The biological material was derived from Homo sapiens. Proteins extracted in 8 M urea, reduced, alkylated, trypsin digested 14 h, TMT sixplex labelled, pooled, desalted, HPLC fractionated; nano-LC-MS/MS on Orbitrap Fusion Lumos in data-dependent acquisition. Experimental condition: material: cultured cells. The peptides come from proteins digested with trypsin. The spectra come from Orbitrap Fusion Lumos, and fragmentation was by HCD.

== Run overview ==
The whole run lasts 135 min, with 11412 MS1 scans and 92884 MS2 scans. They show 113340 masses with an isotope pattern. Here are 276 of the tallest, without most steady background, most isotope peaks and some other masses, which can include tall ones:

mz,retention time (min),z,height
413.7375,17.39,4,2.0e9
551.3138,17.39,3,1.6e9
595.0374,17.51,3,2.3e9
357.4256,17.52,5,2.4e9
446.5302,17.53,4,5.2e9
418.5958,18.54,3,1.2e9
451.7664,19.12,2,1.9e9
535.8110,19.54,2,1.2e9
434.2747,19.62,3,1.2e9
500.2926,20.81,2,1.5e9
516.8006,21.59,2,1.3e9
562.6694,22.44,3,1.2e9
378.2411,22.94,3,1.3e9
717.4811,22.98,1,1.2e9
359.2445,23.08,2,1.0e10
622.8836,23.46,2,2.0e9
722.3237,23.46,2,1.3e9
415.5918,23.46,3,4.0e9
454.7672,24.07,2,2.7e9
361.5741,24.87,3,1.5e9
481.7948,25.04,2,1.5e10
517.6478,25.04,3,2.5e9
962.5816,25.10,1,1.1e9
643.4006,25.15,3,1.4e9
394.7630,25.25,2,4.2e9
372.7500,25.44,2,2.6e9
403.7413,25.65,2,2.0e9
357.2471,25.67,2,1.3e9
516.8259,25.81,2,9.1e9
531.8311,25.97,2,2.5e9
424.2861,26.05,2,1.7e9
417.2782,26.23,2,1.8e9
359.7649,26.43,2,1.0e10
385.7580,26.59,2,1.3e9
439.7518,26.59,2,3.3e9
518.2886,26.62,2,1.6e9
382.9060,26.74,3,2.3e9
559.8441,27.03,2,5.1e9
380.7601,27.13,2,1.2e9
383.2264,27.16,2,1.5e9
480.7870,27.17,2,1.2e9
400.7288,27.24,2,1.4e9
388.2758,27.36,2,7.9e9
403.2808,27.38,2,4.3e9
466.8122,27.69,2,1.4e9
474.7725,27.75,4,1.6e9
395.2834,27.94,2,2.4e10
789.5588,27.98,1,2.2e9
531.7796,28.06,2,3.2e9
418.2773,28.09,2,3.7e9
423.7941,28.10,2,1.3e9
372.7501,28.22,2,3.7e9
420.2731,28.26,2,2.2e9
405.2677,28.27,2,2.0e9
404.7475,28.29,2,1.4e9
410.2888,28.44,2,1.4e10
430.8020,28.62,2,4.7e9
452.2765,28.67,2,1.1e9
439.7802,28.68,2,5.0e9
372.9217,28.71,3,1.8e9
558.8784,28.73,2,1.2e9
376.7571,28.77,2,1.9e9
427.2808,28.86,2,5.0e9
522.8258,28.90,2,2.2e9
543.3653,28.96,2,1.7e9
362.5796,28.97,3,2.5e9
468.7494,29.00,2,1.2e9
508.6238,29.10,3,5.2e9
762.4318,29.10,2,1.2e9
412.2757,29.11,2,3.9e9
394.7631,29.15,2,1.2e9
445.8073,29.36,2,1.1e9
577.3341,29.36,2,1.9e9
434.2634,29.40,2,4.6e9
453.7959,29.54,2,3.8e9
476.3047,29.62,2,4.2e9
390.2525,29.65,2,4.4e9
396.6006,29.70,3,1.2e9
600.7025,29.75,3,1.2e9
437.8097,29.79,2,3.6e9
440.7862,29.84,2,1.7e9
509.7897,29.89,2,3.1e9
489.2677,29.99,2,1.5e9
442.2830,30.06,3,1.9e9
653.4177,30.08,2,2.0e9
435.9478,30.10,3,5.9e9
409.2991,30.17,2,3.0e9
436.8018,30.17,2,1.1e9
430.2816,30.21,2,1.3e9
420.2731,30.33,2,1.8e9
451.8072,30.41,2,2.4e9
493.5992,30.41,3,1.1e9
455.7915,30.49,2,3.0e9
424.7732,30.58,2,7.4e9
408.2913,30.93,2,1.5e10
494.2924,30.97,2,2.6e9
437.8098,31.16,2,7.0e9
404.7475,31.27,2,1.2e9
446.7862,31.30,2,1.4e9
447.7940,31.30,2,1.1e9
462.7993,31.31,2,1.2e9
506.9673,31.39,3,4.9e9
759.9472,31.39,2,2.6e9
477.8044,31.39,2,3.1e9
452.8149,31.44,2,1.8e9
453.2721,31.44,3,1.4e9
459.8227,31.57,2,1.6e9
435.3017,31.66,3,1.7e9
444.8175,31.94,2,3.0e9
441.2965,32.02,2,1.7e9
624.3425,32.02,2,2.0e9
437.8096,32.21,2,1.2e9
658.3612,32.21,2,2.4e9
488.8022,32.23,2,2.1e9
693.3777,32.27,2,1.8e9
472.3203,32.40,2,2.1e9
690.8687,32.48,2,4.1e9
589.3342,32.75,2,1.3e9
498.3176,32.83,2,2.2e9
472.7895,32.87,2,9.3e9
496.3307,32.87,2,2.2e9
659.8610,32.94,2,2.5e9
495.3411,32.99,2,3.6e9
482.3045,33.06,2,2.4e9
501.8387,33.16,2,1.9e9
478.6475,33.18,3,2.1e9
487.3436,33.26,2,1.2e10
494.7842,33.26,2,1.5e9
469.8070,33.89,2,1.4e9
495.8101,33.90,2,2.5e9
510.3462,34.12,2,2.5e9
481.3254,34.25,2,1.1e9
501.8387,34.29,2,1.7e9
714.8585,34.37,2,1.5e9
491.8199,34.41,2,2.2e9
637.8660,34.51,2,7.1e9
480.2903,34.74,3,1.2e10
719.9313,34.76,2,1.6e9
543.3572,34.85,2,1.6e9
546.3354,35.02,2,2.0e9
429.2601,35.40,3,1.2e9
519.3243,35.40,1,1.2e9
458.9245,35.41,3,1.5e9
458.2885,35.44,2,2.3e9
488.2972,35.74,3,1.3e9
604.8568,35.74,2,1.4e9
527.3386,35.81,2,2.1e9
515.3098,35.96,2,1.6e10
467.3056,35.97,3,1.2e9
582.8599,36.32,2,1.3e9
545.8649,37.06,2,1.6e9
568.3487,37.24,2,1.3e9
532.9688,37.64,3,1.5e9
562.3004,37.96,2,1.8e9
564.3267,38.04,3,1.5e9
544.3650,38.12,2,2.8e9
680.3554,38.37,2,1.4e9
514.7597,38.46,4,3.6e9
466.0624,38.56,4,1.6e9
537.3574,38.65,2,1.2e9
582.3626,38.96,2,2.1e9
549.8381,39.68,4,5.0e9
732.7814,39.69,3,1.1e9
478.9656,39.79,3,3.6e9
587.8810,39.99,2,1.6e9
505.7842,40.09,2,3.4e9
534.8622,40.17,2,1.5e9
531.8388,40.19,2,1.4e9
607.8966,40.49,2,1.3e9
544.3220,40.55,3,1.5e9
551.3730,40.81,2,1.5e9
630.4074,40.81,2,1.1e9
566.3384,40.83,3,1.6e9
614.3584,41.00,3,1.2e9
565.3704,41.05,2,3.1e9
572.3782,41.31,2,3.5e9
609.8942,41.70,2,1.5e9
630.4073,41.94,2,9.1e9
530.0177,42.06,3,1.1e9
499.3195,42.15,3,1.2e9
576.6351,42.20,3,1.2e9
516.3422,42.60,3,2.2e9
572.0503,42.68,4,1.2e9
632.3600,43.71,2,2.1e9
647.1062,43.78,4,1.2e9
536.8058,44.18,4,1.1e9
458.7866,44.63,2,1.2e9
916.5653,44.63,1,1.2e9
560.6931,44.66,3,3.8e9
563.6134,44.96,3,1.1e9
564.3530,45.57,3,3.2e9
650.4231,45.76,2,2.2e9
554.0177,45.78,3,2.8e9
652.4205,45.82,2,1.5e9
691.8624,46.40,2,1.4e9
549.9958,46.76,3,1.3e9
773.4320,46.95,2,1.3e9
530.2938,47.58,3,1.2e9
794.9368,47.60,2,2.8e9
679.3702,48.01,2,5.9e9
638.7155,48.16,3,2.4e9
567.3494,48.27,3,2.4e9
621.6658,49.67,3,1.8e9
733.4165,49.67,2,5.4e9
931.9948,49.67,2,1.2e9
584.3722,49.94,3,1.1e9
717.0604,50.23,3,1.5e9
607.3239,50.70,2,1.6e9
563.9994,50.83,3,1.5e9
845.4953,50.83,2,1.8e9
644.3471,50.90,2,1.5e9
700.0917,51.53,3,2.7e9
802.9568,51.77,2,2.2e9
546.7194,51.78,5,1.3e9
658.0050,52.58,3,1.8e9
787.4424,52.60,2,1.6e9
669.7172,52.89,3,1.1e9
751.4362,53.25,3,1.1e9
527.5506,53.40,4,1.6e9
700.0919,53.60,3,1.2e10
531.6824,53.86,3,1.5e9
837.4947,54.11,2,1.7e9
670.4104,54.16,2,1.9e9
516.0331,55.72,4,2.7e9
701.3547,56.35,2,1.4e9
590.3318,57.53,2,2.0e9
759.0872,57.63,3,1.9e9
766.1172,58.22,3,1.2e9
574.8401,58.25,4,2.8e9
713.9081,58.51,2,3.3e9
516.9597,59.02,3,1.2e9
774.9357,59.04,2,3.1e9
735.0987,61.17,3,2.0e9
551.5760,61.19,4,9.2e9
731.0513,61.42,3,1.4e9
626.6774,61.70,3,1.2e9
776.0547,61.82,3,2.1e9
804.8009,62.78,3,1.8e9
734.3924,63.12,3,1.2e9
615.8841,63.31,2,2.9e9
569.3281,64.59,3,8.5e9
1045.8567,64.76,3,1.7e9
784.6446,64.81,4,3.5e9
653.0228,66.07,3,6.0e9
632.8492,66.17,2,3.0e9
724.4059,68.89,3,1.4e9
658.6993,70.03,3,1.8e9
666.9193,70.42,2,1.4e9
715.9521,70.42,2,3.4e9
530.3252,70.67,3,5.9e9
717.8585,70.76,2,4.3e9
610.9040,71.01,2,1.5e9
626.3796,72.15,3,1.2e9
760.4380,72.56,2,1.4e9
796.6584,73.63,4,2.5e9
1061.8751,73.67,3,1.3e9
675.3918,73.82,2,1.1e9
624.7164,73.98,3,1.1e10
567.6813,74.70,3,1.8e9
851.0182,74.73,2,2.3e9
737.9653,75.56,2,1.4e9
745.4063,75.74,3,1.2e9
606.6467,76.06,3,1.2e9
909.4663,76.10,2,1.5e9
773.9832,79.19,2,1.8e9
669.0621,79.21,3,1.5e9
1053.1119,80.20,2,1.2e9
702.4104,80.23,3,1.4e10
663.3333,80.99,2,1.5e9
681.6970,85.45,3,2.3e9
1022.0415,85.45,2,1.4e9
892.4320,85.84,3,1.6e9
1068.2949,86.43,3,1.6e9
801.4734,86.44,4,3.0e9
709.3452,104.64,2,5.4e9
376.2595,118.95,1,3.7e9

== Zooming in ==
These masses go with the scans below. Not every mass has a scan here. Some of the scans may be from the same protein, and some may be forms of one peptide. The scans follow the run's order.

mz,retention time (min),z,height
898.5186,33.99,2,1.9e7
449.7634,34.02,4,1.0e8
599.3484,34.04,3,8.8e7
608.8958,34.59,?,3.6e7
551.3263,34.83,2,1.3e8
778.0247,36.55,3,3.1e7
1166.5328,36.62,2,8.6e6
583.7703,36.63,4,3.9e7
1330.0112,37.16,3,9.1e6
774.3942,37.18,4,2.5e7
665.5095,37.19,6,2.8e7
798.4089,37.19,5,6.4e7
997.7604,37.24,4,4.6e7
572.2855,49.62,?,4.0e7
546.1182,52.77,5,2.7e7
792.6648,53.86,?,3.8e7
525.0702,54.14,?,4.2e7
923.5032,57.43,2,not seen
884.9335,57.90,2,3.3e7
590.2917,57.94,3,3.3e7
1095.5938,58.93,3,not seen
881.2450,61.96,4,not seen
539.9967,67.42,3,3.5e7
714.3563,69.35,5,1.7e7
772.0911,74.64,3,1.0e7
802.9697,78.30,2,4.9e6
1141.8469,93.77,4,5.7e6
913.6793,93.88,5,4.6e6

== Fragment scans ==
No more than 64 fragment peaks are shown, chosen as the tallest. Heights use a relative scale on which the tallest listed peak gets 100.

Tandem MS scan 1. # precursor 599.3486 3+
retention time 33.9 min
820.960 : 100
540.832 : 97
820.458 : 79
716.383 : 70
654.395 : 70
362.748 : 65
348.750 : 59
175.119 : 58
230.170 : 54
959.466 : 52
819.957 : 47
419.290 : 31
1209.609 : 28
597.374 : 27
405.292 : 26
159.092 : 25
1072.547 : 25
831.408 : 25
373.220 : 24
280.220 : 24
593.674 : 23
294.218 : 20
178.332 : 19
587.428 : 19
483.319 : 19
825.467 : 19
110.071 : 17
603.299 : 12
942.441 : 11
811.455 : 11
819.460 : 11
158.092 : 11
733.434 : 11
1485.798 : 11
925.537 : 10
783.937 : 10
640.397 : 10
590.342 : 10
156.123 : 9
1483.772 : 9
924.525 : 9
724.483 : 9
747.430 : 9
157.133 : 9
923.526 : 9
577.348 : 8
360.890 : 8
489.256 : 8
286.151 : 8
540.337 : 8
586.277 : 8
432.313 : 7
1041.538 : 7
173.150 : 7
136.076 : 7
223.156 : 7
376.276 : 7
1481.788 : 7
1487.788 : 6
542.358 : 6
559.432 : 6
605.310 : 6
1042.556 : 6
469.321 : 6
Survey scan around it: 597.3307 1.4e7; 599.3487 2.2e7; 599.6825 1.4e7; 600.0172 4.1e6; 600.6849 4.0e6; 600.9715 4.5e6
Candidates, best first: {"[TMT6plex]-K[TMT6plex]HIQDLNWQR": 0.99}
Protein: Pre-mRNA-splicing factor SPF27 (BCAS2, O75934)
What each peak is: 175.119 y1, 489.256 y3, 603.299 y4, 716.383 y5, 831.408 y6, 959.466 y7, 1072.547 y8, 1209.609 y9, 605.310 y9^2, 587.428 b1, 294.218 b1^2, 724.483 b2, 362.748 b2^2, 419.290 b3^2, 483.319 b4^2, 540.832 b5^2, 597.374 b6^2, 654.395 b7^2, 747.430 b8^2, 811.455 b9^2, 158.092 y1-NH3, 286.151 y2-NH3, 586.277 y4-NH3, 942.441 y7-NH3, 559.432 a1, 593.674 prec-NH3^3, 110.071 Imm-H, 159.092 Imm-W, 230.170 cleaved tag

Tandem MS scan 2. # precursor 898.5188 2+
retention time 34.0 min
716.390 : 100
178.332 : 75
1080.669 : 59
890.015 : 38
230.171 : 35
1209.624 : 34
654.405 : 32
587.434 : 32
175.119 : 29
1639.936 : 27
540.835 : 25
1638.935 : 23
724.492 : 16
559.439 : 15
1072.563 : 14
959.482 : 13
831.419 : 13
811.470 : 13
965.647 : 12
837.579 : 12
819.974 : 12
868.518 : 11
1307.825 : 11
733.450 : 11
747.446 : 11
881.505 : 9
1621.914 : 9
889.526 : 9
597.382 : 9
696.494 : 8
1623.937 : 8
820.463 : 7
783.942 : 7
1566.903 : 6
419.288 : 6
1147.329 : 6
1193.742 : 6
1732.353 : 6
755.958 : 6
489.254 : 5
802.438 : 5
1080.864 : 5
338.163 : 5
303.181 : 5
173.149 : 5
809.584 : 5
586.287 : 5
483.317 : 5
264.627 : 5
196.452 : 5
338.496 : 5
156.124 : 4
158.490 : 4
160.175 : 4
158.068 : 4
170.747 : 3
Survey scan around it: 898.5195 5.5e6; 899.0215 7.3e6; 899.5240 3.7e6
The same neutral mass as scan 1, at another charge and at about the same time. Recurring here: scan 1's b9^2, y1, y3, y5, y6, y7, y8 and y9.
Candidates, best first: {"[TMT6plex]-K[TMT6plex]HIQDLNWQR": 0.99}
Protein: Pre-mRNA-splicing factor SPF27 (BCAS2, O75934)
What each peak is: 175.119 y1, 303.181 y2, 489.254 y3, 716.390 y5, 831.419 y6, 959.482 y7, 1072.563 y8, 1209.624 y9, 587.434 b1, 724.492 b2, 837.579 b3, 965.647 b4, 1080.669 b5, 540.835 b5^2, 1193.742 b6, 597.382 b6^2, 654.405 b7^2, 747.446 b8^2, 1621.914 b9, 811.470 b9^2, 586.287 y4-NH3, 559.439 a1, 696.494 a2, 809.584 a3, 889.526 prec-H2O^2, 890.015 prec-NH3^2, 230.171 cleaved tag

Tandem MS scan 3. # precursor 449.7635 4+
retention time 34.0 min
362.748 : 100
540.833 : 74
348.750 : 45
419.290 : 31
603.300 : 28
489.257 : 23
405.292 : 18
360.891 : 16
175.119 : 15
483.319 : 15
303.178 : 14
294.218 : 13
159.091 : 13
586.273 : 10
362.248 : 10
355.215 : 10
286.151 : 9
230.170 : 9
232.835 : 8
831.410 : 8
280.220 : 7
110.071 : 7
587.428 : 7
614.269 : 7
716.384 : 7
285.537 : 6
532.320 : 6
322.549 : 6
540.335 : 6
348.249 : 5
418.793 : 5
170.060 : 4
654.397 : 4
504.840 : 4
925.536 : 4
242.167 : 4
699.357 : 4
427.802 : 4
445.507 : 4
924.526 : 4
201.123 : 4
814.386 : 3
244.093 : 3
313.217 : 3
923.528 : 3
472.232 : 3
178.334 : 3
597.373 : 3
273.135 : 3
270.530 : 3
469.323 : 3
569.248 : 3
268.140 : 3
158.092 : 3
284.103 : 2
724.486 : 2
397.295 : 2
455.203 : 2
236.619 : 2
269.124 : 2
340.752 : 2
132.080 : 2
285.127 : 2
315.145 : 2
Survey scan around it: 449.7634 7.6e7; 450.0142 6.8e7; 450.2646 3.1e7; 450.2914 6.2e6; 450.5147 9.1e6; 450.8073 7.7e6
The same neutral mass as scan 1, at another charge and at about the same time. The peaks in common include that scan's b5^2, b6^2, b7^2, y1, y3, y4, y5 and y6.
Candidates, best first: {"[TMT6plex]-K[TMT6plex]HIQDLNWQR": 0.99}
Protein: Pre-mRNA-splicing factor SPF27 (BCAS2, O75934)
What each peak is: 175.119 y1, 303.178 y2, 489.257 y3, 603.300 y4, 716.384 y5, 831.410 y6, 587.428 b1, 294.218 b1^2, 724.486 b2, 362.748 b2^2, 242.167 b2^3, 419.290 b3^2, 483.319 b4^2, 322.549 b4^3, 540.833 b5^2, 360.891 b5^3, 597.373 b6^2, 654.397 b7^2, 158.092 y1-NH3, 286.151 y2-NH3, 472.232 y3-NH3, 236.619 y3-NH3^2, 586.273 y4-NH3, 699.357 y5-NH3, 814.386 y6-NH3, 532.320 b5-NH3^2, 445.507 prec-NH3^4, 244.093 int. QD, 315.145 int. WQ, 110.071 Imm-H, 159.091 Imm-W, 230.170 cleaved tag

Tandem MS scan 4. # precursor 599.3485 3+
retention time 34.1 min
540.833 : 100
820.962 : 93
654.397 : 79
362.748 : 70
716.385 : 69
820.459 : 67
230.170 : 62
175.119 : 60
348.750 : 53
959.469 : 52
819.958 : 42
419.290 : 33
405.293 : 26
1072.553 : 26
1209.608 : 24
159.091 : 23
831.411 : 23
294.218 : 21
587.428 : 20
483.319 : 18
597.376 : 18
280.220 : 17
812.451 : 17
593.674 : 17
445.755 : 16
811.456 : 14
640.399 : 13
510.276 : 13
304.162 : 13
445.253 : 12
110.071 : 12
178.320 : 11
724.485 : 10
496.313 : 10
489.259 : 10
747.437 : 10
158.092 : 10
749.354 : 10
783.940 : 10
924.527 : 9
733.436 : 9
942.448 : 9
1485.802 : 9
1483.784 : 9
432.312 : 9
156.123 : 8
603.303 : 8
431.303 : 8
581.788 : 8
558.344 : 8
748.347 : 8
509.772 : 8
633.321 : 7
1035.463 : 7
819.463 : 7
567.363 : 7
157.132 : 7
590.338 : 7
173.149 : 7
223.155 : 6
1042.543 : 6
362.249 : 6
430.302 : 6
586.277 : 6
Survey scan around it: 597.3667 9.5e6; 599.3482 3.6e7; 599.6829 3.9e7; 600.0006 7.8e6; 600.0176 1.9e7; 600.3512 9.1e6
Same precursor as scan 1 and at about the same time. The peaks in common include scan 1's y1, y3, y4, y5, y6, y7, y8 and y9.
Candidates, best first: {"[TMT6plex]-K[TMT6plex]HIQDLNWQR": 0.99}
Protein: Pre-mRNA-splicing factor SPF27 (BCAS2, O75934)
What each peak is: 175.119 y1, 489.259 y3, 603.303 y4, 716.385 y5, 831.411 y6, 959.469 y7, 1072.553 y8, 1209.608 y9, 587.428 b1, 294.218 b1^2, 724.485 b2, 362.748 b2^2, 419.290 b3^2, 483.319 b4^2, 540.833 b5^2, 597.376 b6^2, 654.397 b7^2, 747.437 b8^2, 158.092 y1-NH3, 586.277 y4-NH3, 942.448 y7-NH3, 593.674 prec-NH3^3, 110.071 Imm-H, 159.091 Imm-W, 230.170 cleaved tag

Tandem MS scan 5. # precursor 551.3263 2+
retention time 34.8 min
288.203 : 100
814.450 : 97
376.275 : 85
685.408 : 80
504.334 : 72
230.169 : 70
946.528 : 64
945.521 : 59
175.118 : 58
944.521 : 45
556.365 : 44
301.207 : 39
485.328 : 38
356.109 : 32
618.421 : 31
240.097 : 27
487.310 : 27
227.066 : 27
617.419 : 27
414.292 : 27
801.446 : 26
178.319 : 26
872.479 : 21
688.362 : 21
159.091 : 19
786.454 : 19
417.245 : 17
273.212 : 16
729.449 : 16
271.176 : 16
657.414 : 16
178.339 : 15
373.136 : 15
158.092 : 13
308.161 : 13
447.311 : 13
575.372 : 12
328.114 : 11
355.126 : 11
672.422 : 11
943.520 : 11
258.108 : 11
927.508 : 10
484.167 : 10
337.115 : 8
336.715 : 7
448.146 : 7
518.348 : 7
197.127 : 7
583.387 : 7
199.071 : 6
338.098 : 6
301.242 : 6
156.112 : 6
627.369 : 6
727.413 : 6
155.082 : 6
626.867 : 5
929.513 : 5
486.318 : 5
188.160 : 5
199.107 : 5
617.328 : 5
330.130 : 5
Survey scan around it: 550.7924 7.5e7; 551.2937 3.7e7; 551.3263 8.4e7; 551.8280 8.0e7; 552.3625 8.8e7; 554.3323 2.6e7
Candidates, best first: {"[TMT6plex]-ALAAEEIR": 0.99}
Protein: ATPase WRNIP1 (WRNIP1, Q96S55)
What each peak is: 175.118 y1, 288.203 y2, 417.245 y3, 617.328 y5, 688.362 y6, 801.446 y7, 301.207 b1, 414.292 b2, 485.328 b3, 556.365 b4, 685.408 b5, 814.450 b6, 158.092 y1-NH3, 271.176 y2-NH3, 273.212 a1, 657.414 a5, 786.454 a6, 330.130 int. AEE, 230.169 cleaved tag

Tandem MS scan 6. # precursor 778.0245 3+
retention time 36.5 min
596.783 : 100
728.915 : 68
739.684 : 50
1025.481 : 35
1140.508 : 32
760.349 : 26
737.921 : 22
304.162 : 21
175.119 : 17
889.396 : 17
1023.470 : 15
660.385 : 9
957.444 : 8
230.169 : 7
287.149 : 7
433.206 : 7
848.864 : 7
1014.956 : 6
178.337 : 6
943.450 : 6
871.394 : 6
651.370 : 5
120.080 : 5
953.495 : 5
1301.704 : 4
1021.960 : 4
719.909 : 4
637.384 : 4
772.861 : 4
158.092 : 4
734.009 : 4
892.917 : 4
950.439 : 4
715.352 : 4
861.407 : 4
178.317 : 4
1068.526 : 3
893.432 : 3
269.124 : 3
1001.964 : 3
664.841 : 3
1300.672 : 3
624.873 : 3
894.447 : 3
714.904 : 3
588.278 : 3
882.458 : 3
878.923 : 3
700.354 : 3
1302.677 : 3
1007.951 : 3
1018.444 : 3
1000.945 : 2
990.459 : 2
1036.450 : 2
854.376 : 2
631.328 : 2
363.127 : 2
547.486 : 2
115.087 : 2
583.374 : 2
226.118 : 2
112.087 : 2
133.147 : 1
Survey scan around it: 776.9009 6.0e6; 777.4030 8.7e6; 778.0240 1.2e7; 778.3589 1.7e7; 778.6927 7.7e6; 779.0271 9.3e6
Candidates, best first: {"DGPPLRGSNMDFREPTEEER": 0.90}
Protein: Eukaryotic translation initiation factor 4H (EIF4H, Q15056)
What each peak is: 175.119 y1, 304.162 y2, 433.206 y3, 760.349 y6, 889.396 y7, 596.783 y9^2, 848.864 y14^2, 739.684 y19^3, 894.447 b9, 1025.481 b10, 1140.508 b11, 950.439 b17^2, 1014.956 b18^2, 158.092 y1-NH3, 588.278 y9-NH3^2, 1023.470 y17-NH3^2, 112.087 Imm-R-NH3, 120.080 Imm-F

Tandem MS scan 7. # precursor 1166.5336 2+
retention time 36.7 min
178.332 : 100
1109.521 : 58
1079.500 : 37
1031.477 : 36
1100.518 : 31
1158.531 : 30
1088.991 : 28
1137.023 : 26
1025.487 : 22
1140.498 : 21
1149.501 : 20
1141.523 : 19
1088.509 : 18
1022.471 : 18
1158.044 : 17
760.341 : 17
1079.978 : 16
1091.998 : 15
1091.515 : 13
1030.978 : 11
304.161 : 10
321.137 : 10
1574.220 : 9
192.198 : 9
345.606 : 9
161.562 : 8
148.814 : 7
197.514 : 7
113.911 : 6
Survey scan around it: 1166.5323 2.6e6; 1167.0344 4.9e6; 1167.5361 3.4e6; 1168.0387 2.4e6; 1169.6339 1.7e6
Same neutral mass as scan 6, in a different charge state and at about the same time. The peaks in common include that scan's b10, b11, y2 and y6.
Candidates, best first: {"DGPPLRGSNMDFREPTEEER": 0.90}
Protein: Eukaryotic translation initiation factor 4H (EIF4H, Q15056)
What each peak is: 304.161 y2, 760.341 y6, 1025.487 b10, 1140.498 b11, 1079.500 b19^2, 1100.518 y19-NH3^2, 1158.044 prec-NH3^2

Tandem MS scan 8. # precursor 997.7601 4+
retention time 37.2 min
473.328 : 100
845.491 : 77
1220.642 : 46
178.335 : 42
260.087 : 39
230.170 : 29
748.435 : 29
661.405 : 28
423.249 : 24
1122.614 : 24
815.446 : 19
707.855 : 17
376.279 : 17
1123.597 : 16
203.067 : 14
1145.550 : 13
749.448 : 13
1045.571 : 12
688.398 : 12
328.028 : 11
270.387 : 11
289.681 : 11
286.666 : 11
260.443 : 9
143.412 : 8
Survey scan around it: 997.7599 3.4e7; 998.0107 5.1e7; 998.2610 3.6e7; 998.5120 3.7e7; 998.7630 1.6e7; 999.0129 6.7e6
Candidates, best first: {"SDGAPASDSK[TMT6plex]PGSSEAAPSSK[TMT6plex]ETPAATEAPSSTPK[TMT6plex]": 0.90}
Protein: Brain acid soluble protein 1 (BASP1, P80723)
What each peak is: 376.279 y1, 473.328 y2, 661.405 y4, 748.435 y5, 845.491 y6, 423.249 y6^2, 1045.571 y8, 1122.614 y18^2, 203.067 b2, 260.087 b3, 1145.550 b10, 815.446 int. PASDSK[TMT6plex], 230.170 cleaved tag

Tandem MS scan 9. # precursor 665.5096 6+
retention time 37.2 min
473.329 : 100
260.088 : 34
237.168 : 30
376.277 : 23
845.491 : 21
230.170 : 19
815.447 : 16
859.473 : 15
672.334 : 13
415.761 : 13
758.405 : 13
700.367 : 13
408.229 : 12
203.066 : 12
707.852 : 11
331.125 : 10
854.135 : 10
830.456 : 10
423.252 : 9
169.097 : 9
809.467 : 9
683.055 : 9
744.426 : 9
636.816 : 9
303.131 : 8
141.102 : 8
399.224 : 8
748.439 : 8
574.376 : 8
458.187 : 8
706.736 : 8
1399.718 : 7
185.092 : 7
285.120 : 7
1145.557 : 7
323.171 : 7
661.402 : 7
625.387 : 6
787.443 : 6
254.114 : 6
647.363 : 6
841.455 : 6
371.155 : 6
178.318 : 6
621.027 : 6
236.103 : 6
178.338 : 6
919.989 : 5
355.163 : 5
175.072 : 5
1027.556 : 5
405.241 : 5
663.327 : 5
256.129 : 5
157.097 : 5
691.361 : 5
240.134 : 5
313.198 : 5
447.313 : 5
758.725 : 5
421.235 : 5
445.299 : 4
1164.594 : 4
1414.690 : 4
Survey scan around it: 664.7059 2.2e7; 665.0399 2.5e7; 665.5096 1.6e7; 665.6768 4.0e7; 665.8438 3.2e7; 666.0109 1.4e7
The same neutral mass as scan 8, at another charge and at about the same time. The peaks in common include scan 8's b3, b10, y1, y2, y4, y5, y6 and y6^2.
Candidates, best first: {"SDGAPASDSK[TMT6plex]PGSSEAAPSSK[TMT6plex]ETPAATEAPSSTPK[TMT6plex]": 0.90}
Protein: Brain acid soluble protein 1 (BASP1, P80723)
What each peak is: 376.277 y1, 473.329 y2, 237.168 y2^2, 574.376 y3, 661.402 y4, 748.439 y5, 845.491 y6, 423.252 y6^2, 203.066 b2, 260.088 b3, 331.125 b4, 1145.557 b10, 1027.556 y8-H2O, 175.072 a2, 303.131 a4, 141.102 int. AP-CO, 157.097 int. PS-CO, 169.097 int. AP, 185.092 int. PS, 240.134 int. APA, 256.129 int. PAS, 371.155 int. PASD, 445.299 int. SK[TMT6plex], 458.187 int. PASDS, 815.447 int. PASDSK[TMT6plex], 859.473 int. PSSK[TMT6plex]ET, 230.170 cleaved tag

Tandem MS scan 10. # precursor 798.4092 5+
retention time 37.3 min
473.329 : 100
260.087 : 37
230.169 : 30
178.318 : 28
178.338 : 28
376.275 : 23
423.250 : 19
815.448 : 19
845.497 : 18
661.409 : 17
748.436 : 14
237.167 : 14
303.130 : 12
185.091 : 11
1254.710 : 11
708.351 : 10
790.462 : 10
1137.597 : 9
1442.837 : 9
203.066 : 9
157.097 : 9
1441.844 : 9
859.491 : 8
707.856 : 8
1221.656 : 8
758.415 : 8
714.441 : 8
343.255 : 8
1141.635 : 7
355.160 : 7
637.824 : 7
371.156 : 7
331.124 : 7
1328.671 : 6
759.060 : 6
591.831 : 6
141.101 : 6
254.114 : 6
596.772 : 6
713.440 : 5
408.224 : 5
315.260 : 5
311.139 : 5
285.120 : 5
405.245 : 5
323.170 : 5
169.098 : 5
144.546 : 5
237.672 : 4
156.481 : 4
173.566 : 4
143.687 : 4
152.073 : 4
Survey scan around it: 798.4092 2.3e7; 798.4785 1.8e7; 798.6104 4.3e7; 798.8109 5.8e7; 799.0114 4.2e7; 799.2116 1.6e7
The same neutral mass as scan 8, at another charge and at about the same time. Shared peaks include scan 8's b2, b3, y1, y2, y4, y5, y6 and y6^2.
Candidates, best first: {"SDGAPASDSK[TMT6plex]PGSSEAAPSSK[TMT6plex]ETPAATEAPSSTPK[TMT6plex]": 0.60}
Protein: Brain acid soluble protein 1 (BASP1, P80723), if the peptide is right
What each peak is: 376.275 y1, 473.329 y2, 237.167 y2^2, 661.409 y4, 748.436 y5, 845.497 y6, 423.250 y6^2, 203.066 b2, 260.087 b3, 331.124 b4, 303.130 a4, 141.101 int. AP-CO, 157.097 int. PS-CO, 169.098 int. AP, 185.091 int. PS, 371.156 int. PASD, 815.448 int. PASDSK[TMT6plex], 230.169 cleaved tag

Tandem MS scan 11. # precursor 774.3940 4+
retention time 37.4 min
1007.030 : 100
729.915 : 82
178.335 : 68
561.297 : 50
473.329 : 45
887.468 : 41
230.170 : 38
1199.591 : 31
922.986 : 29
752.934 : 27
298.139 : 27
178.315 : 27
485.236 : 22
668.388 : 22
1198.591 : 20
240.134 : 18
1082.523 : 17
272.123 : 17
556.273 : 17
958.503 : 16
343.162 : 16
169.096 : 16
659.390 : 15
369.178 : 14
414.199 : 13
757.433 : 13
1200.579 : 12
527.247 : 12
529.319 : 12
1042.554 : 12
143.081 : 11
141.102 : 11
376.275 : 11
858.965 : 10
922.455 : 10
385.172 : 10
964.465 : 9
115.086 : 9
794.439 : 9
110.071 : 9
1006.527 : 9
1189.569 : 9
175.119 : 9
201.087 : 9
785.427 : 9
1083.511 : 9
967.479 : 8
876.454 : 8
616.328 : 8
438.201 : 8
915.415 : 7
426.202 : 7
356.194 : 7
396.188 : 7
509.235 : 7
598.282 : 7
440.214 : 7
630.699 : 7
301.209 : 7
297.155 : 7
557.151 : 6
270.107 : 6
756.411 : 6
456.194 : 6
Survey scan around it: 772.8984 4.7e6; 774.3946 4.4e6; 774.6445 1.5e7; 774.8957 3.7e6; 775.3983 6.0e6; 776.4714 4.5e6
Candidates, best first: {"AAEAAAAPAESAAPAAGEEPSK[TMT6plex]EEGEPK[TMT6plex]": 0.99}
Protein: Brain acid soluble protein 1 (BASP1, P80723)
What each peak is: 376.275 y1, 473.329 y2, 659.390 y4, 729.915 y9^2, 794.439 y10^2, 858.965 y11^2, 887.468 y12^2, 922.986 y13^2, 958.503 y14^2, 1007.030 y15^2, 1042.554 y16^2, 143.081 b2, 272.123 b3, 343.162 b4, 414.199 b5, 485.236 b6, 556.273 b7, 1082.523 b13, 785.427 y10-H2O^2, 396.188 b5-H2O, 115.086 a2, 141.102 int. AP-CO, 169.096 int. AP, 201.087 int. AE, 240.134 int. AAP, 297.155 int. PAAG, 298.139 int. PAE, 369.178 int. APAE, 385.172 int. PAES, 426.202 int. PAAGE, 527.247 int. PAESAA, 230.170 cleaved tag

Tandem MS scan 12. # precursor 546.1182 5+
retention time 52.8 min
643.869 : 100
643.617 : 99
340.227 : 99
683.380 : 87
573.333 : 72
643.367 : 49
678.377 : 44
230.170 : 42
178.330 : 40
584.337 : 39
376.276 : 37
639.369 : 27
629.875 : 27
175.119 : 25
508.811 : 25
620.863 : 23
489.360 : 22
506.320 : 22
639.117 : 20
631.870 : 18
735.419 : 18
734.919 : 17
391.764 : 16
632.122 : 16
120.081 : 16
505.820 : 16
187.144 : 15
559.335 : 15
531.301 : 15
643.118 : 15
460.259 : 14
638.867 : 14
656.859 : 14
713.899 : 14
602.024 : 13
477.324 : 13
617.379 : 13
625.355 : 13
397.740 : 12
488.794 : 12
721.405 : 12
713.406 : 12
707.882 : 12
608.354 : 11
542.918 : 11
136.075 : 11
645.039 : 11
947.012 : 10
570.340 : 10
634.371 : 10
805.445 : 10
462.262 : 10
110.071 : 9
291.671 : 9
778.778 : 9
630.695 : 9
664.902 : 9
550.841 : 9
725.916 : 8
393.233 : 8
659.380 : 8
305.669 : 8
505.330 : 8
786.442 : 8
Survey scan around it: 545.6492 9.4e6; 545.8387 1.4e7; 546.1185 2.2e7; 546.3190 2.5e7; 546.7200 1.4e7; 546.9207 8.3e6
Candidates, best first: {"[TMT6plex]-TEAQK[TMT6plex]ELLDTELDLHK[TMT6plex]R": 0.99}
Protein: RNA-binding protein 27 (RBM27, Q9P2N5)
What each peak is: 175.119 y1, 391.764 y4^2, 505.820 y6^2, 570.340 y7^2, 620.863 y8^2, 678.377 y9^2, 734.919 y10^2, 460.259 b2, 531.301 b3, 508.811 b5^2, 573.333 b6^2, 629.875 b7^2, 725.916 y10-H2O^2, 735.419 b9-NH3^2, 110.071 Imm-H, 230.170 cleaved tag

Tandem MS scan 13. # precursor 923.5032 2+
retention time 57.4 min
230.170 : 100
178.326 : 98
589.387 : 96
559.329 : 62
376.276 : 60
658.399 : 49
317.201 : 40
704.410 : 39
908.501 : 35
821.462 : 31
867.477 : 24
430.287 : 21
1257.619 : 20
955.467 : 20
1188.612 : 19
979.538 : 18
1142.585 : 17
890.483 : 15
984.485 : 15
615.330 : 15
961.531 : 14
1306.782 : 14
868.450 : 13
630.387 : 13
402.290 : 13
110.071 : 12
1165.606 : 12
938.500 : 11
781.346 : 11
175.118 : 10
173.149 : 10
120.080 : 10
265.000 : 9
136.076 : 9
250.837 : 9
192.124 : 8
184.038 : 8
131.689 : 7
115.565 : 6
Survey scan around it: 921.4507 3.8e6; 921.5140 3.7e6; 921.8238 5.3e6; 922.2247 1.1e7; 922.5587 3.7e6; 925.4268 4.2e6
Candidates, best first: {"[TMT6plex]-SIEVYSAYN[Deamidated]NVK[TMT6plex]": 0.99}
Protein: ATPase WRNIP1 (WRNIP1, Q96S55)
What each peak is: 376.276 y1, 589.387 y3, 704.410 y4, 867.477 y5, 1188.612 y8, 317.201 b1, 430.287 b2, 559.329 b3, 658.399 b4, 821.462 b5, 908.501 b6, 979.538 b7, 1142.585 b8, 1257.619 b9, 890.483 b6-H2O, 402.290 a2, 136.076 Imm-Y, 230.170 cleaved tag

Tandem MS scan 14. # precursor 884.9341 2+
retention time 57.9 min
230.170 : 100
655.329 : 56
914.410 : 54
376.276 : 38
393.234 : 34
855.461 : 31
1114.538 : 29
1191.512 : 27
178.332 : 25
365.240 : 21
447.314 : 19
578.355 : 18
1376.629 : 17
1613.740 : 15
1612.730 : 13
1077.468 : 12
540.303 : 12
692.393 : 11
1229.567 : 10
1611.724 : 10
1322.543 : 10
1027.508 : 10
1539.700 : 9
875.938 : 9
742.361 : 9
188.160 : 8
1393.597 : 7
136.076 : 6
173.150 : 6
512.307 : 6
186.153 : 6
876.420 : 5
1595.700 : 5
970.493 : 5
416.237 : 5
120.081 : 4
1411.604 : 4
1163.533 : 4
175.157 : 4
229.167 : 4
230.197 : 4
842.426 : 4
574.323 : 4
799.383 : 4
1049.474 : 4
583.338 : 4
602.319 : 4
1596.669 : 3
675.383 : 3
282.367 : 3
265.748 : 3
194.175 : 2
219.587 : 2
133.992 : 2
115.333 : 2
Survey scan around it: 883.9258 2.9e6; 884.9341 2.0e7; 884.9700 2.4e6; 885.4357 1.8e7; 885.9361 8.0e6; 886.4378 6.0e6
Candidates, best first: {"[TMT6plex]-YFDSGDYNMAK[TMT6plex]": 0.99}
Protein: cAMP-regulated phosphoprotein 19 (ARPP19, P56211) (or a close relative)
What each peak is: 376.276 y1, 447.314 y2, 578.355 y3, 692.393 y4, 855.461 y5, 970.493 y6, 1027.508 y7, 1114.538 y8, 1229.567 y9, 1376.629 y10, 393.234 b1, 540.303 b2, 655.329 b3, 742.361 b4, 799.383 b5, 914.410 b6, 1077.468 b7, 1191.512 b8, 1393.597 b10, 365.240 a1, 512.307 a2, 1049.474 a7, 875.938 prec-H2O^2, 876.420 prec-NH3^2, 120.081 Imm-F, 136.076 Imm-Y, 230.170 cleaved tag

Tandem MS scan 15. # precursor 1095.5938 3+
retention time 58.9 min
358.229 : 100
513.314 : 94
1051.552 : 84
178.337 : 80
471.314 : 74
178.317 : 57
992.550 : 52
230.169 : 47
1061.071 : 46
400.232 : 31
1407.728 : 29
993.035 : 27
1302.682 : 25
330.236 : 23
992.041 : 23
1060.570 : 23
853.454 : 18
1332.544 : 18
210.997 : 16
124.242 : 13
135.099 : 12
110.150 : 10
Candidates, best first: {"[TMT6plex]-QLPTAAPDK[TMT6plex]TEVTGDHIPTPQDLPQR picked at isotope +1": 0.90}
Protein: cAMP-regulated phosphoprotein 19 (ARPP19, P56211)
What each peak is: 400.232 y3, 513.314 y4, 853.454 y7, 1051.552 y9, 358.229 b1, 471.314 b2, 992.041 b15^2, 1060.570 b16^2, 330.236 a1, 230.169 cleaved tag, 992.550 b15^2 iso1, 1061.071 b16^2 iso1

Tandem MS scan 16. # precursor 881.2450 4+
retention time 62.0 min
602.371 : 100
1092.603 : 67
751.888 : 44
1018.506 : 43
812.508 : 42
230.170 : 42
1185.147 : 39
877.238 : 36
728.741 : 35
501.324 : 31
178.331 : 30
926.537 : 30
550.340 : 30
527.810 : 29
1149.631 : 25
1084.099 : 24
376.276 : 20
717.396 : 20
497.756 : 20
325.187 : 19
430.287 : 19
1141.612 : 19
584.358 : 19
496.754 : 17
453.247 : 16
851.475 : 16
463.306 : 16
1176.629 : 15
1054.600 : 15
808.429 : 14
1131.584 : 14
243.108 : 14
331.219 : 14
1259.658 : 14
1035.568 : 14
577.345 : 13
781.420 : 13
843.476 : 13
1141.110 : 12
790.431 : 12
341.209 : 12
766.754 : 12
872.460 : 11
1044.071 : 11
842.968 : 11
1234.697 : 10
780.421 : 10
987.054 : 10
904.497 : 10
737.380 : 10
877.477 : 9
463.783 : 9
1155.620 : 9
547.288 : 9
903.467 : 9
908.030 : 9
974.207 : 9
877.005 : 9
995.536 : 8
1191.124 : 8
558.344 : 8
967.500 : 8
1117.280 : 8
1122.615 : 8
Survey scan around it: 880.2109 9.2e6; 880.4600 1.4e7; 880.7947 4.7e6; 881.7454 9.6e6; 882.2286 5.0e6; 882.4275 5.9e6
Candidates, best first: {"[TMT6plex]-TVATPLNQVANPNSAIFGGARPREEVVQK[TMT6plex]": 0.99}
Protein: Eukaryotic translation initiation factor 4H (EIF4H, Q15056)
What each peak is: 376.276 y1, 851.475 y13^2, 908.030 y14^2, 987.054 y16^2, 1044.071 y17^2, 1092.603 y18^2, 728.741 y18^3, 1149.631 y19^2, 766.754 y19^3, 1185.147 y20^2, 790.431 y20^3, 1234.697 y21^2, 974.207 y25^3, 331.219 b1, 430.287 b2, 501.324 b3, 602.371 b4, 812.508 b6, 926.537 b7, 1054.600 b8, 842.968 y13-NH3^2, 1035.568 y17-NH3^2, 1084.099 y18-NH3^2, 1141.110 y19-NH3^2, 1176.629 y20-NH3^2, 584.358 b4-H2O, 877.005 prec-NH3^4, 243.108 int. NQ, 325.187 int. PLN, 453.247 int. PLNQ, 230.170 cleaved tag, 843.476 y13-NH3^2 iso1, 1141.612 y19-NH3^2 iso1

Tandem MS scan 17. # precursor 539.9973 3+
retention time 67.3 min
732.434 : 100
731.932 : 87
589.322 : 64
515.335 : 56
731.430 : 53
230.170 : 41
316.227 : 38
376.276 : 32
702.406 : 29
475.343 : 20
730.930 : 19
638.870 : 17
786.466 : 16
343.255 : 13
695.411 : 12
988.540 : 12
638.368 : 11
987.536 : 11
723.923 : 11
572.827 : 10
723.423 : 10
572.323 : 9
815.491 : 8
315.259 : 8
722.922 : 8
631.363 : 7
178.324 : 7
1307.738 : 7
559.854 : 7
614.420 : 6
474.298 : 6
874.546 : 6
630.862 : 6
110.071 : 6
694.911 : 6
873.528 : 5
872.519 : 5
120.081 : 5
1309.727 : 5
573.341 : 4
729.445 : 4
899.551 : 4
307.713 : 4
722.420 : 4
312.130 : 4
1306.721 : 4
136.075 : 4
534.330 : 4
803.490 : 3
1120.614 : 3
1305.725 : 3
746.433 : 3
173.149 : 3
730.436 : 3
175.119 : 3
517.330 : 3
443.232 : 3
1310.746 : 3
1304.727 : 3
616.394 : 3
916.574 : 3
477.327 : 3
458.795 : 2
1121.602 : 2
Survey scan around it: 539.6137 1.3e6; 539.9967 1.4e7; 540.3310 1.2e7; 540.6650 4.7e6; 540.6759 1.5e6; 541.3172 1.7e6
Candidates, best first: {"[TMT6plex]-IMDLLGDRVK[TMT6plex]": 0.99}
Protein: Amine oxidase [flavin-containing] B (MAOB, P27338)
What each peak is: 376.276 y1, 475.343 y2, 316.227 y3^2, 803.490 y5, 916.574 y6, 458.795 y6^2, 515.335 y7^2, 638.368 y9^2, 343.255 b1, 474.298 b2, 589.322 b3, 702.406 b4, 815.491 b5, 872.519 b6, 987.536 b7, 572.323 b8^2, 614.420 y3-NH3, 307.713 y3-NH3^2, 729.445 y4-NH3, 786.466 y5-NH3, 899.551 y6-NH3, 315.259 a1, 230.170 cleaved tag, 572.827 b8^2 iso1, 638.870 y9^2 iso1, 873.528 b6 iso1, 988.540 b7 iso1

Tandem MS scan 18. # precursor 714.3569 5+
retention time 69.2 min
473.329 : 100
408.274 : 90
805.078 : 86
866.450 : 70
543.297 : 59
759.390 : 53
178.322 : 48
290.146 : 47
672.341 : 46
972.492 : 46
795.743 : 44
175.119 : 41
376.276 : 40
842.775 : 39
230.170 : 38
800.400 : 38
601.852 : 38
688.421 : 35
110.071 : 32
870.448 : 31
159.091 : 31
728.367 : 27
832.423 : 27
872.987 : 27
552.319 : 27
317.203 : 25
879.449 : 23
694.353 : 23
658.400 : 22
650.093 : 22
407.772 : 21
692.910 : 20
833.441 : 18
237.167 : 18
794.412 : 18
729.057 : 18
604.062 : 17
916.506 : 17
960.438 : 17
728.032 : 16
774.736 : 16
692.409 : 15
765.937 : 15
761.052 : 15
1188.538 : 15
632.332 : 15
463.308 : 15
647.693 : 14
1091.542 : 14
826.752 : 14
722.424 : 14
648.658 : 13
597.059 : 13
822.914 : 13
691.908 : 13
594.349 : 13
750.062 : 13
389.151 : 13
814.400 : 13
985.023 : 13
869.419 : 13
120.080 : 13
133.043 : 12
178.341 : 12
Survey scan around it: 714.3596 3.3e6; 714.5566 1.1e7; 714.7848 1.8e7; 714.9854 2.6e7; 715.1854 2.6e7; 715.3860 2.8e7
Candidates, best first: {"[TMT6plex]-SPEEQC[Carbamidomethyl]LDVVTHWIQEGEEGRPK[TMT6plex]DDR": 0.98}
Protein: Urokinase plasminogen activator surface receptor (PLAUR, Q03405)
What each peak is: 175.119 y1, 290.146 y2, 694.353 y10^2, 822.914 y12^2, 879.449 y13^2, 972.492 y14^2, 648.658 y14^3, 1091.542 y16^2, 728.032 y16^3, 761.052 y17^3, 832.423 y19^3, 317.203 b1, 543.297 b3, 672.341 b4, 800.400 b5, 960.438 b6, 1188.538 b8, 814.400 y12-NH3^2, 870.448 y13-H2O^2, 389.151 int. C[Carbamidomethyl]LD, 110.071 Imm-H, 133.043 Imm-C(cam), 159.091 Imm-W, 230.170 cleaved tag, 728.367 y16^3 iso1

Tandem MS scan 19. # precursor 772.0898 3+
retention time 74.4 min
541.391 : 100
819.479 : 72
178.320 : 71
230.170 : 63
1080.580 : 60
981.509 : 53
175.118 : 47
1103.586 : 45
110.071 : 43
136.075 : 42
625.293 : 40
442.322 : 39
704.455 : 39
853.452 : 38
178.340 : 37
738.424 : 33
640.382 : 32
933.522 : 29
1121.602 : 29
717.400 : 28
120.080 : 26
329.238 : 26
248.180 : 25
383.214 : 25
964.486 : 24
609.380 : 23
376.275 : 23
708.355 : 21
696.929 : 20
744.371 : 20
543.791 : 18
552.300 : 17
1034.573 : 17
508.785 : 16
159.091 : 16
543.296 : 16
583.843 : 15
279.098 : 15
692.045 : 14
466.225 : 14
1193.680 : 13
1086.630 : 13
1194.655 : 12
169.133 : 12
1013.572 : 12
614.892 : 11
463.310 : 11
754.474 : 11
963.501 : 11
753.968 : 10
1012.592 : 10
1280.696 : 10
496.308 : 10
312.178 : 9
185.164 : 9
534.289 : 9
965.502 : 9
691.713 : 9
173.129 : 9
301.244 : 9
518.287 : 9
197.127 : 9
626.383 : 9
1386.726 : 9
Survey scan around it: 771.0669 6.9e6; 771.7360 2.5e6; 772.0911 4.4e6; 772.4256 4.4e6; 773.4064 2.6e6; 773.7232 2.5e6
Candidates, best first: {"[TMT6plex]-VLVYN[Deamidated]NTSIVQDEILAHR": 0.98}
Protein: DNA-directed RNA polymerases I and III subunit RPAC1 (POLR1C, O15160)
What each peak is: 175.118 y1, 312.178 y2, 383.214 y3, 609.380 y5, 738.424 y6, 853.452 y7, 981.509 y8, 1080.580 y9, 1280.696 y11, 329.238 b1, 442.322 b2, 541.391 b3, 704.455 b4, 819.479 b5, 933.522 b6, 1034.573 b7, 1121.602 b8, 963.501 y8-H2O, 964.486 y8-NH3, 1103.586 b8-H2O, 301.244 a1, 279.098 int. YN[Deamidated], 110.071 Imm-H, 136.075 Imm-Y, 230.170 cleaved tag

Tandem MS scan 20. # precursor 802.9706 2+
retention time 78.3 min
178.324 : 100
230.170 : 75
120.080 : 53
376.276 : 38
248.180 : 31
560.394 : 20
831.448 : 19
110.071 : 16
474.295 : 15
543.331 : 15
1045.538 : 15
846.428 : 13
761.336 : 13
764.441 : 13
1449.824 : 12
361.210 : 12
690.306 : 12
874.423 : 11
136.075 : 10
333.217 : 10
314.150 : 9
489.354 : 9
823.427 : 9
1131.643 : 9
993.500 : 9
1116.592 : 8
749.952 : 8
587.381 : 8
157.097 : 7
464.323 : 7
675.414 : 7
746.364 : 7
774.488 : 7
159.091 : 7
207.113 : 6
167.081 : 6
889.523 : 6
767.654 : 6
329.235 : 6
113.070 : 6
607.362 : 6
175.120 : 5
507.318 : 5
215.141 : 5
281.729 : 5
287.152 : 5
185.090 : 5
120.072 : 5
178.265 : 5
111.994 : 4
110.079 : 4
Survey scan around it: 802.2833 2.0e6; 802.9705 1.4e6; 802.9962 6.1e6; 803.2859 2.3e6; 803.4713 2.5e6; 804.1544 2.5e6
Candidates, best first: {"[TMT6plex]-MLIEDVDALK[TMT6plex]": 0.99}
Protein: RNA-binding protein 27 (RBM27, Q9P2N5)
What each peak is: 376.276 y1, 489.354 y2, 560.394 y3, 675.414 y4, 774.488 y5, 889.523 y6, 1131.643 y8, 361.210 b1, 474.295 b2, 587.381 b3, 831.448 b5, 1045.538 b7, 1116.592 b8, 333.217 a1, 230.170 cleaved tag

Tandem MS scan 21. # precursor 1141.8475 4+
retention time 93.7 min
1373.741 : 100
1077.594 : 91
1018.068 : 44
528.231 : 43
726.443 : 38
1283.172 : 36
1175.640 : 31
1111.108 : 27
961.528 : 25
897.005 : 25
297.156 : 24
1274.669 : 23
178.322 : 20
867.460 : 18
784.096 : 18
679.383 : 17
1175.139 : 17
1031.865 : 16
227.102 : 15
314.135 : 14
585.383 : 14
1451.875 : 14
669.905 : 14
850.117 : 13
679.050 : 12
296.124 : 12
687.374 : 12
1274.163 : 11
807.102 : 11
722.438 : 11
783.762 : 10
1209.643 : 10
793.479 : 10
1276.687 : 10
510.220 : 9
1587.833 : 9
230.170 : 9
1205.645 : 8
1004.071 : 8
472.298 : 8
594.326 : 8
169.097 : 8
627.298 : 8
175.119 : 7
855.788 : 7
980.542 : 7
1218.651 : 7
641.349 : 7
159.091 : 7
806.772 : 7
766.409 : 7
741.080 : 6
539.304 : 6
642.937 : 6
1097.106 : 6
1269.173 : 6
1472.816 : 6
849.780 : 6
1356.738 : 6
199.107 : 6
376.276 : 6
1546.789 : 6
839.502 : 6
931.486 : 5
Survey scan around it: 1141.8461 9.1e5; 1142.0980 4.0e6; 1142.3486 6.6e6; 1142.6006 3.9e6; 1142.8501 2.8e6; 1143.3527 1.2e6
Candidates, best first: {"[TMT6plex]-EILHAMGK[TMT6plex]IPEDEIWQSEPESVDVPAQPITTTFLER": 0.99}
Protein: Amine oxidase [flavin-containing] B (MAOB, P27338)
What each peak is: 175.119 y1, 766.409 y6, 867.460 y7, 980.542 y8, 1077.594 y9, 539.304 y9^2, 1205.645 y10, 1276.687 y11, 1373.741 y12, 687.374 y12^2, 1472.816 y13, 1587.833 y14, 472.298 b2, 585.383 b3, 722.438 b4, 793.479 b5, 669.905 b8^2, 1451.875 b9, 726.443 b9^2, 839.502 b11^2, 897.005 b12^2, 961.528 b13^2, 641.349 b13^3, 1018.068 b14^2, 679.050 b14^3, 1111.108 b15^2, 741.080 b15^3, 1175.139 b16^2, 783.762 b16^3, 1218.651 b17^2, 1283.172 b18^2, 855.788 b18^3, 1546.789 b23^2, 594.326 y10-H2O^2, 1209.643 b17-H2O^2, 1274.163 b18-H2O^2, 1274.669 b18-NH3^2, 169.097 int. PA, 199.107 int. PE-CO, 227.102 int. PE, 296.124 int. SEP-H2O, 297.156 int. PAQ, 314.135 int. SEP, 528.231 int. PESVD, 627.298 int. PESVDV, 159.091 Imm-W, 230.170 cleaved tag, 679.383 b14^3 iso1, 784.096 b16^3 iso1, 1175.640 b16^2 iso1

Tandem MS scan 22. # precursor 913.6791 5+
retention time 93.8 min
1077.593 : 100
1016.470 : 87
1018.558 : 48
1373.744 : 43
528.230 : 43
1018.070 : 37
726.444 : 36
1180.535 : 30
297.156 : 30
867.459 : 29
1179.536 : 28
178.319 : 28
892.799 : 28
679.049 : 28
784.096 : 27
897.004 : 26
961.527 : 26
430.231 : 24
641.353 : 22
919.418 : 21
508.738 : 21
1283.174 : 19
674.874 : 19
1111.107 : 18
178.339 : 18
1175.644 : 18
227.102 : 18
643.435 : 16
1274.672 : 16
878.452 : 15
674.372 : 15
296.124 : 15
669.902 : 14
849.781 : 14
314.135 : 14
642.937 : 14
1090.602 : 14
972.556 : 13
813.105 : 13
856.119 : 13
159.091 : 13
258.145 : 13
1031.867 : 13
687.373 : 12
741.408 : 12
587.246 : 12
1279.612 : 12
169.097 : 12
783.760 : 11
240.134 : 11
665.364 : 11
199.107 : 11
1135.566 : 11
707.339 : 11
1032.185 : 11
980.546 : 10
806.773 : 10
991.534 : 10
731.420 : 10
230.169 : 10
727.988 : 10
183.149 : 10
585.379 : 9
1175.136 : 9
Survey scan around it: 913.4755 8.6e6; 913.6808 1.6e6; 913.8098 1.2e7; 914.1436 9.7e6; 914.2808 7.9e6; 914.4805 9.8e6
Same neutral mass as scan 21, in a different charge state and at about the same time. The peaks in common include scan 21's b16^2, b16^3, b18^2, y7, y8, y9, y12 and y12^2.
Candidates, best first: {"[TMT6plex]-EILHAMGK[TMT6plex]IPEDEIWQSEPESVDVPAQPITTTFLER": 0.90}
Protein: Amine oxidase [flavin-containing] B (MAOB, P27338)
What each peak is: 665.364 y5, 867.459 y7, 980.546 y8, 1077.593 y9, 1373.744 y12, 687.373 y12^2, 585.379 b3, 669.902 b8^2, 726.444 b9^2, 897.004 b12^2, 961.527 b13^2, 641.353 b13^3, 1018.070 b14^2, 679.049 b14^3, 1111.107 b15^2, 1175.136 b16^2, 783.760 b16^3, 1283.174 b18^2, 1274.672 b18-NH3^2, 296.124 int. SEP-H2O, 297.156 int. PAQ, 314.135 int. SEP, 528.230 int. PESVD, 159.091 Imm-W, 230.169 cleaved tag, 784.096 b16^3 iso1, 1175.644 b16^2 iso1

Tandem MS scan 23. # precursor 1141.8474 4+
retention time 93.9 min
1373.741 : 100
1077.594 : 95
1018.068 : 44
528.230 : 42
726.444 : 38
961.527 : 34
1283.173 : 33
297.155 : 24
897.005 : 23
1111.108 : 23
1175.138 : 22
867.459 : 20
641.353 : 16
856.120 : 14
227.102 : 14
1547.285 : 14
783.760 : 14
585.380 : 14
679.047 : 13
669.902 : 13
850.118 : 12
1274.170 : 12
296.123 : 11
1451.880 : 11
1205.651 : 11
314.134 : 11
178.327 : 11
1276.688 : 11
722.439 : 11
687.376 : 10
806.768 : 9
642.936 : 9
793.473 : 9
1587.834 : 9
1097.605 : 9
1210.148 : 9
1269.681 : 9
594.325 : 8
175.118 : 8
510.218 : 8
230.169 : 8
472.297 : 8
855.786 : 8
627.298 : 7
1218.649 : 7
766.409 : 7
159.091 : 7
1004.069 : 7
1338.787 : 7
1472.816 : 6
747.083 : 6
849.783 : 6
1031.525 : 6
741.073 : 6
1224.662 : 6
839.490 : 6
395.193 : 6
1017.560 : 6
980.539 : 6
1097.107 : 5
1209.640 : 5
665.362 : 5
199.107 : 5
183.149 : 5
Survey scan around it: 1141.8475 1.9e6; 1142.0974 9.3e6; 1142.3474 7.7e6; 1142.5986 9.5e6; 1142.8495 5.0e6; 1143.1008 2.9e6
Same precursor as scan 21 and at about the same time. Shared peaks include scan 21's y8, y9, y10, y11, y12, y12^2, y13 and y14.
Candidates, best first: {"[TMT6plex]-EILHAMGK[TMT6plex]IPEDEIWQSEPESVDVPAQPITTTFLER": 0.99}
Protein: Amine oxidase [flavin-containing] B (MAOB, P27338)
What each peak is: 175.118 y1, 665.362 y5, 766.409 y6, 867.459 y7, 980.539 y8, 1077.594 y9, 1205.651 y10, 1276.688 y11, 1373.741 y12, 687.376 y12^2, 1472.816 y13, 1587.834 y14, 472.297 b2, 585.380 b3, 722.439 b4, 793.473 b5, 1338.787 b8, 669.902 b8^2, 1451.880 b9, 726.444 b9^2, 839.490 b11^2, 897.005 b12^2, 961.527 b13^2, 641.353 b13^3, 1018.068 b14^2, 679.047 b14^3, 1111.108 b15^2, 741.073 b15^3, 1175.138 b16^2, 783.760 b16^3, 1218.649 b17^2, 1283.173 b18^2, 855.786 b18^3, 1031.525 b23^3, 594.325 y10-H2O^2, 1209.640 b17-H2O^2, 1210.148 b17-NH3^2, 1274.170 b18-H2O^2, 199.107 int. PE-CO, 227.102 int. PE, 296.123 int. SEP-H2O, 297.155 int. PAQ, 314.134 int. SEP, 528.230 int. PESVD, 627.298 int. PESVDV, 159.091 Imm-W, 230.169 cleaved tag, 856.120 b18^3 iso1

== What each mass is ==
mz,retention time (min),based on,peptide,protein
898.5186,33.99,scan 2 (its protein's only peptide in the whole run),[TMT6plex]-K[TMT6plex]HIQDLNWQR,BCAS2 (rests on one peptide)
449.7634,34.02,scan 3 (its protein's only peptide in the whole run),[TMT6plex]-K[TMT6plex]HIQDLNWQR,BCAS2 (rests on one peptide)
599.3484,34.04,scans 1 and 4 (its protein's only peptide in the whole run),[TMT6plex]-K[TMT6plex]HIQDLNWQR,BCAS2 (rests on one peptide)
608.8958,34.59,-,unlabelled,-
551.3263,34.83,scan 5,[TMT6plex]-ALAAEEIR,WRNIP1
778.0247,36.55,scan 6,DGPPLRGSNMDFREPTEEER,EIF4H
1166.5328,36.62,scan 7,DGPPLRGSNMDFREPTEEER,EIF4H
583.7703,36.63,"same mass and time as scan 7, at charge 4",DGPPLRGSNMDFREPTEEER,EIF4H
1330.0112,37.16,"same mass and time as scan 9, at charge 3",SDGAPASDSK[TMT6plex]PGSSEAAPSSK[TMT6plex]ETPAATEAPSSTPK[TMT6plex],BASP1
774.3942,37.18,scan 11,AAEAAAAPAESAAPAAGEEPSK[TMT6plex]EEGEPK[TMT6plex],BASP1
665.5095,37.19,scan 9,SDGAPASDSK[TMT6plex]PGSSEAAPSSK[TMT6plex]ETPAATEAPSSTPK[TMT6plex],BASP1
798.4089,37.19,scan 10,SDGAPASDSK[TMT6plex]PGSSEAAPSSK[TMT6plex]ETPAATEAPSSTPK[TMT6plex] (uncertain),"BASP1, if the peptide is right"
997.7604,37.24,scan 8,SDGAPASDSK[TMT6plex]PGSSEAAPSSK[TMT6plex]ETPAATEAPSSTPK[TMT6plex],BASP1
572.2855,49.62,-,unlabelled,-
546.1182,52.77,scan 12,[TMT6plex]-TEAQK[TMT6plex]ELLDTELDLHK[TMT6plex]R,RBM27
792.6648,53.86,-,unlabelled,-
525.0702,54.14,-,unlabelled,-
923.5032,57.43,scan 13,[TMT6plex]-SIEVYSAYN[Deamidated]NVK[TMT6plex],WRNIP1
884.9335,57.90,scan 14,[TMT6plex]-YFDSGDYNMAK[TMT6plex],ARPP19 (or a close relative)
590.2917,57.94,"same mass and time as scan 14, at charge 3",[TMT6plex]-YFDSGDYNMAK[TMT6plex],ARPP19 (or a close relative)
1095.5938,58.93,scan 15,[TMT6plex]-QLPTAAPDK[TMT6plex]TEVTGDHIPTPQDLPQR picked at isotope +1,ARPP19
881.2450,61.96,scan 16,[TMT6plex]-TVATPLNQVANPNSAIFGGARPREEVVQK[TMT6plex],EIF4H
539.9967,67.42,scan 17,[TMT6plex]-IMDLLGDRVK[TMT6plex],MAOB
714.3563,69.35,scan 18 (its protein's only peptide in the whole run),[TMT6plex]-SPEEQC[Carbamidomethyl]LDVVTHWIQEGEEGRPK[TMT6plex]DDR,PLAUR (rests on one peptide)
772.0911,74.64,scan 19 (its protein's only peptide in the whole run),[TMT6plex]-VLVYN[Deamidated]NTSIVQDEILAHR,POLR1C (rests on one peptide)
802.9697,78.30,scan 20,[TMT6plex]-MLIEDVDALK[TMT6plex],RBM27
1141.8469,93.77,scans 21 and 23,[TMT6plex]-EILHAMGK[TMT6plex]IPEDEIWQSEPESVDVPAQPITTTFLER,MAOB
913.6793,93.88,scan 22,[TMT6plex]-EILHAMGK[TMT6plex]IPEDEIWQSEPESVDVPAQPITTTFLER,MAOB

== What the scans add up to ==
- Scans 5 and 13: 2 peptides of ATPase WRNIP1 (WRNIP1, Q96S55). These scans cover residues 212-219 and 590-601 of its 665 residues.
- Scans 6, 7 and 16: 2 peptides of Eukaryotic translation initiation factor 4H (EIF4H, Q15056). These scans cover residues 186-205 and 217-245 of its 248 residues.
- Scans 8, 9 and 11: 2 peptides of Brain acid soluble protein 1 (BASP1, P80723). These scans cover residues 122-149 and 164-198 of its 227 residues. Scan 10 may belong here too.
- Scans 12 and 20: 2 peptides of RNA-binding protein 27 (RBM27, Q9P2N5). These scans cover residues 1-10 and 896-912 of its 1060 residues.
- Scans 14 and 15: 2 peptides of cAMP-regulated phosphoprotein 19 (ARPP19, P56211). These scans cover residues 59-69 and 76-101 of its 112 residues. 1 of the peptides could also come from a close relative.
- Scans 17, 21, 22 and 23: 2 peptides of Amine oxidase [flavin-containing] B (MAOB, P27338). These scans cover residues 221-230 and 449-484 of its 520 residues.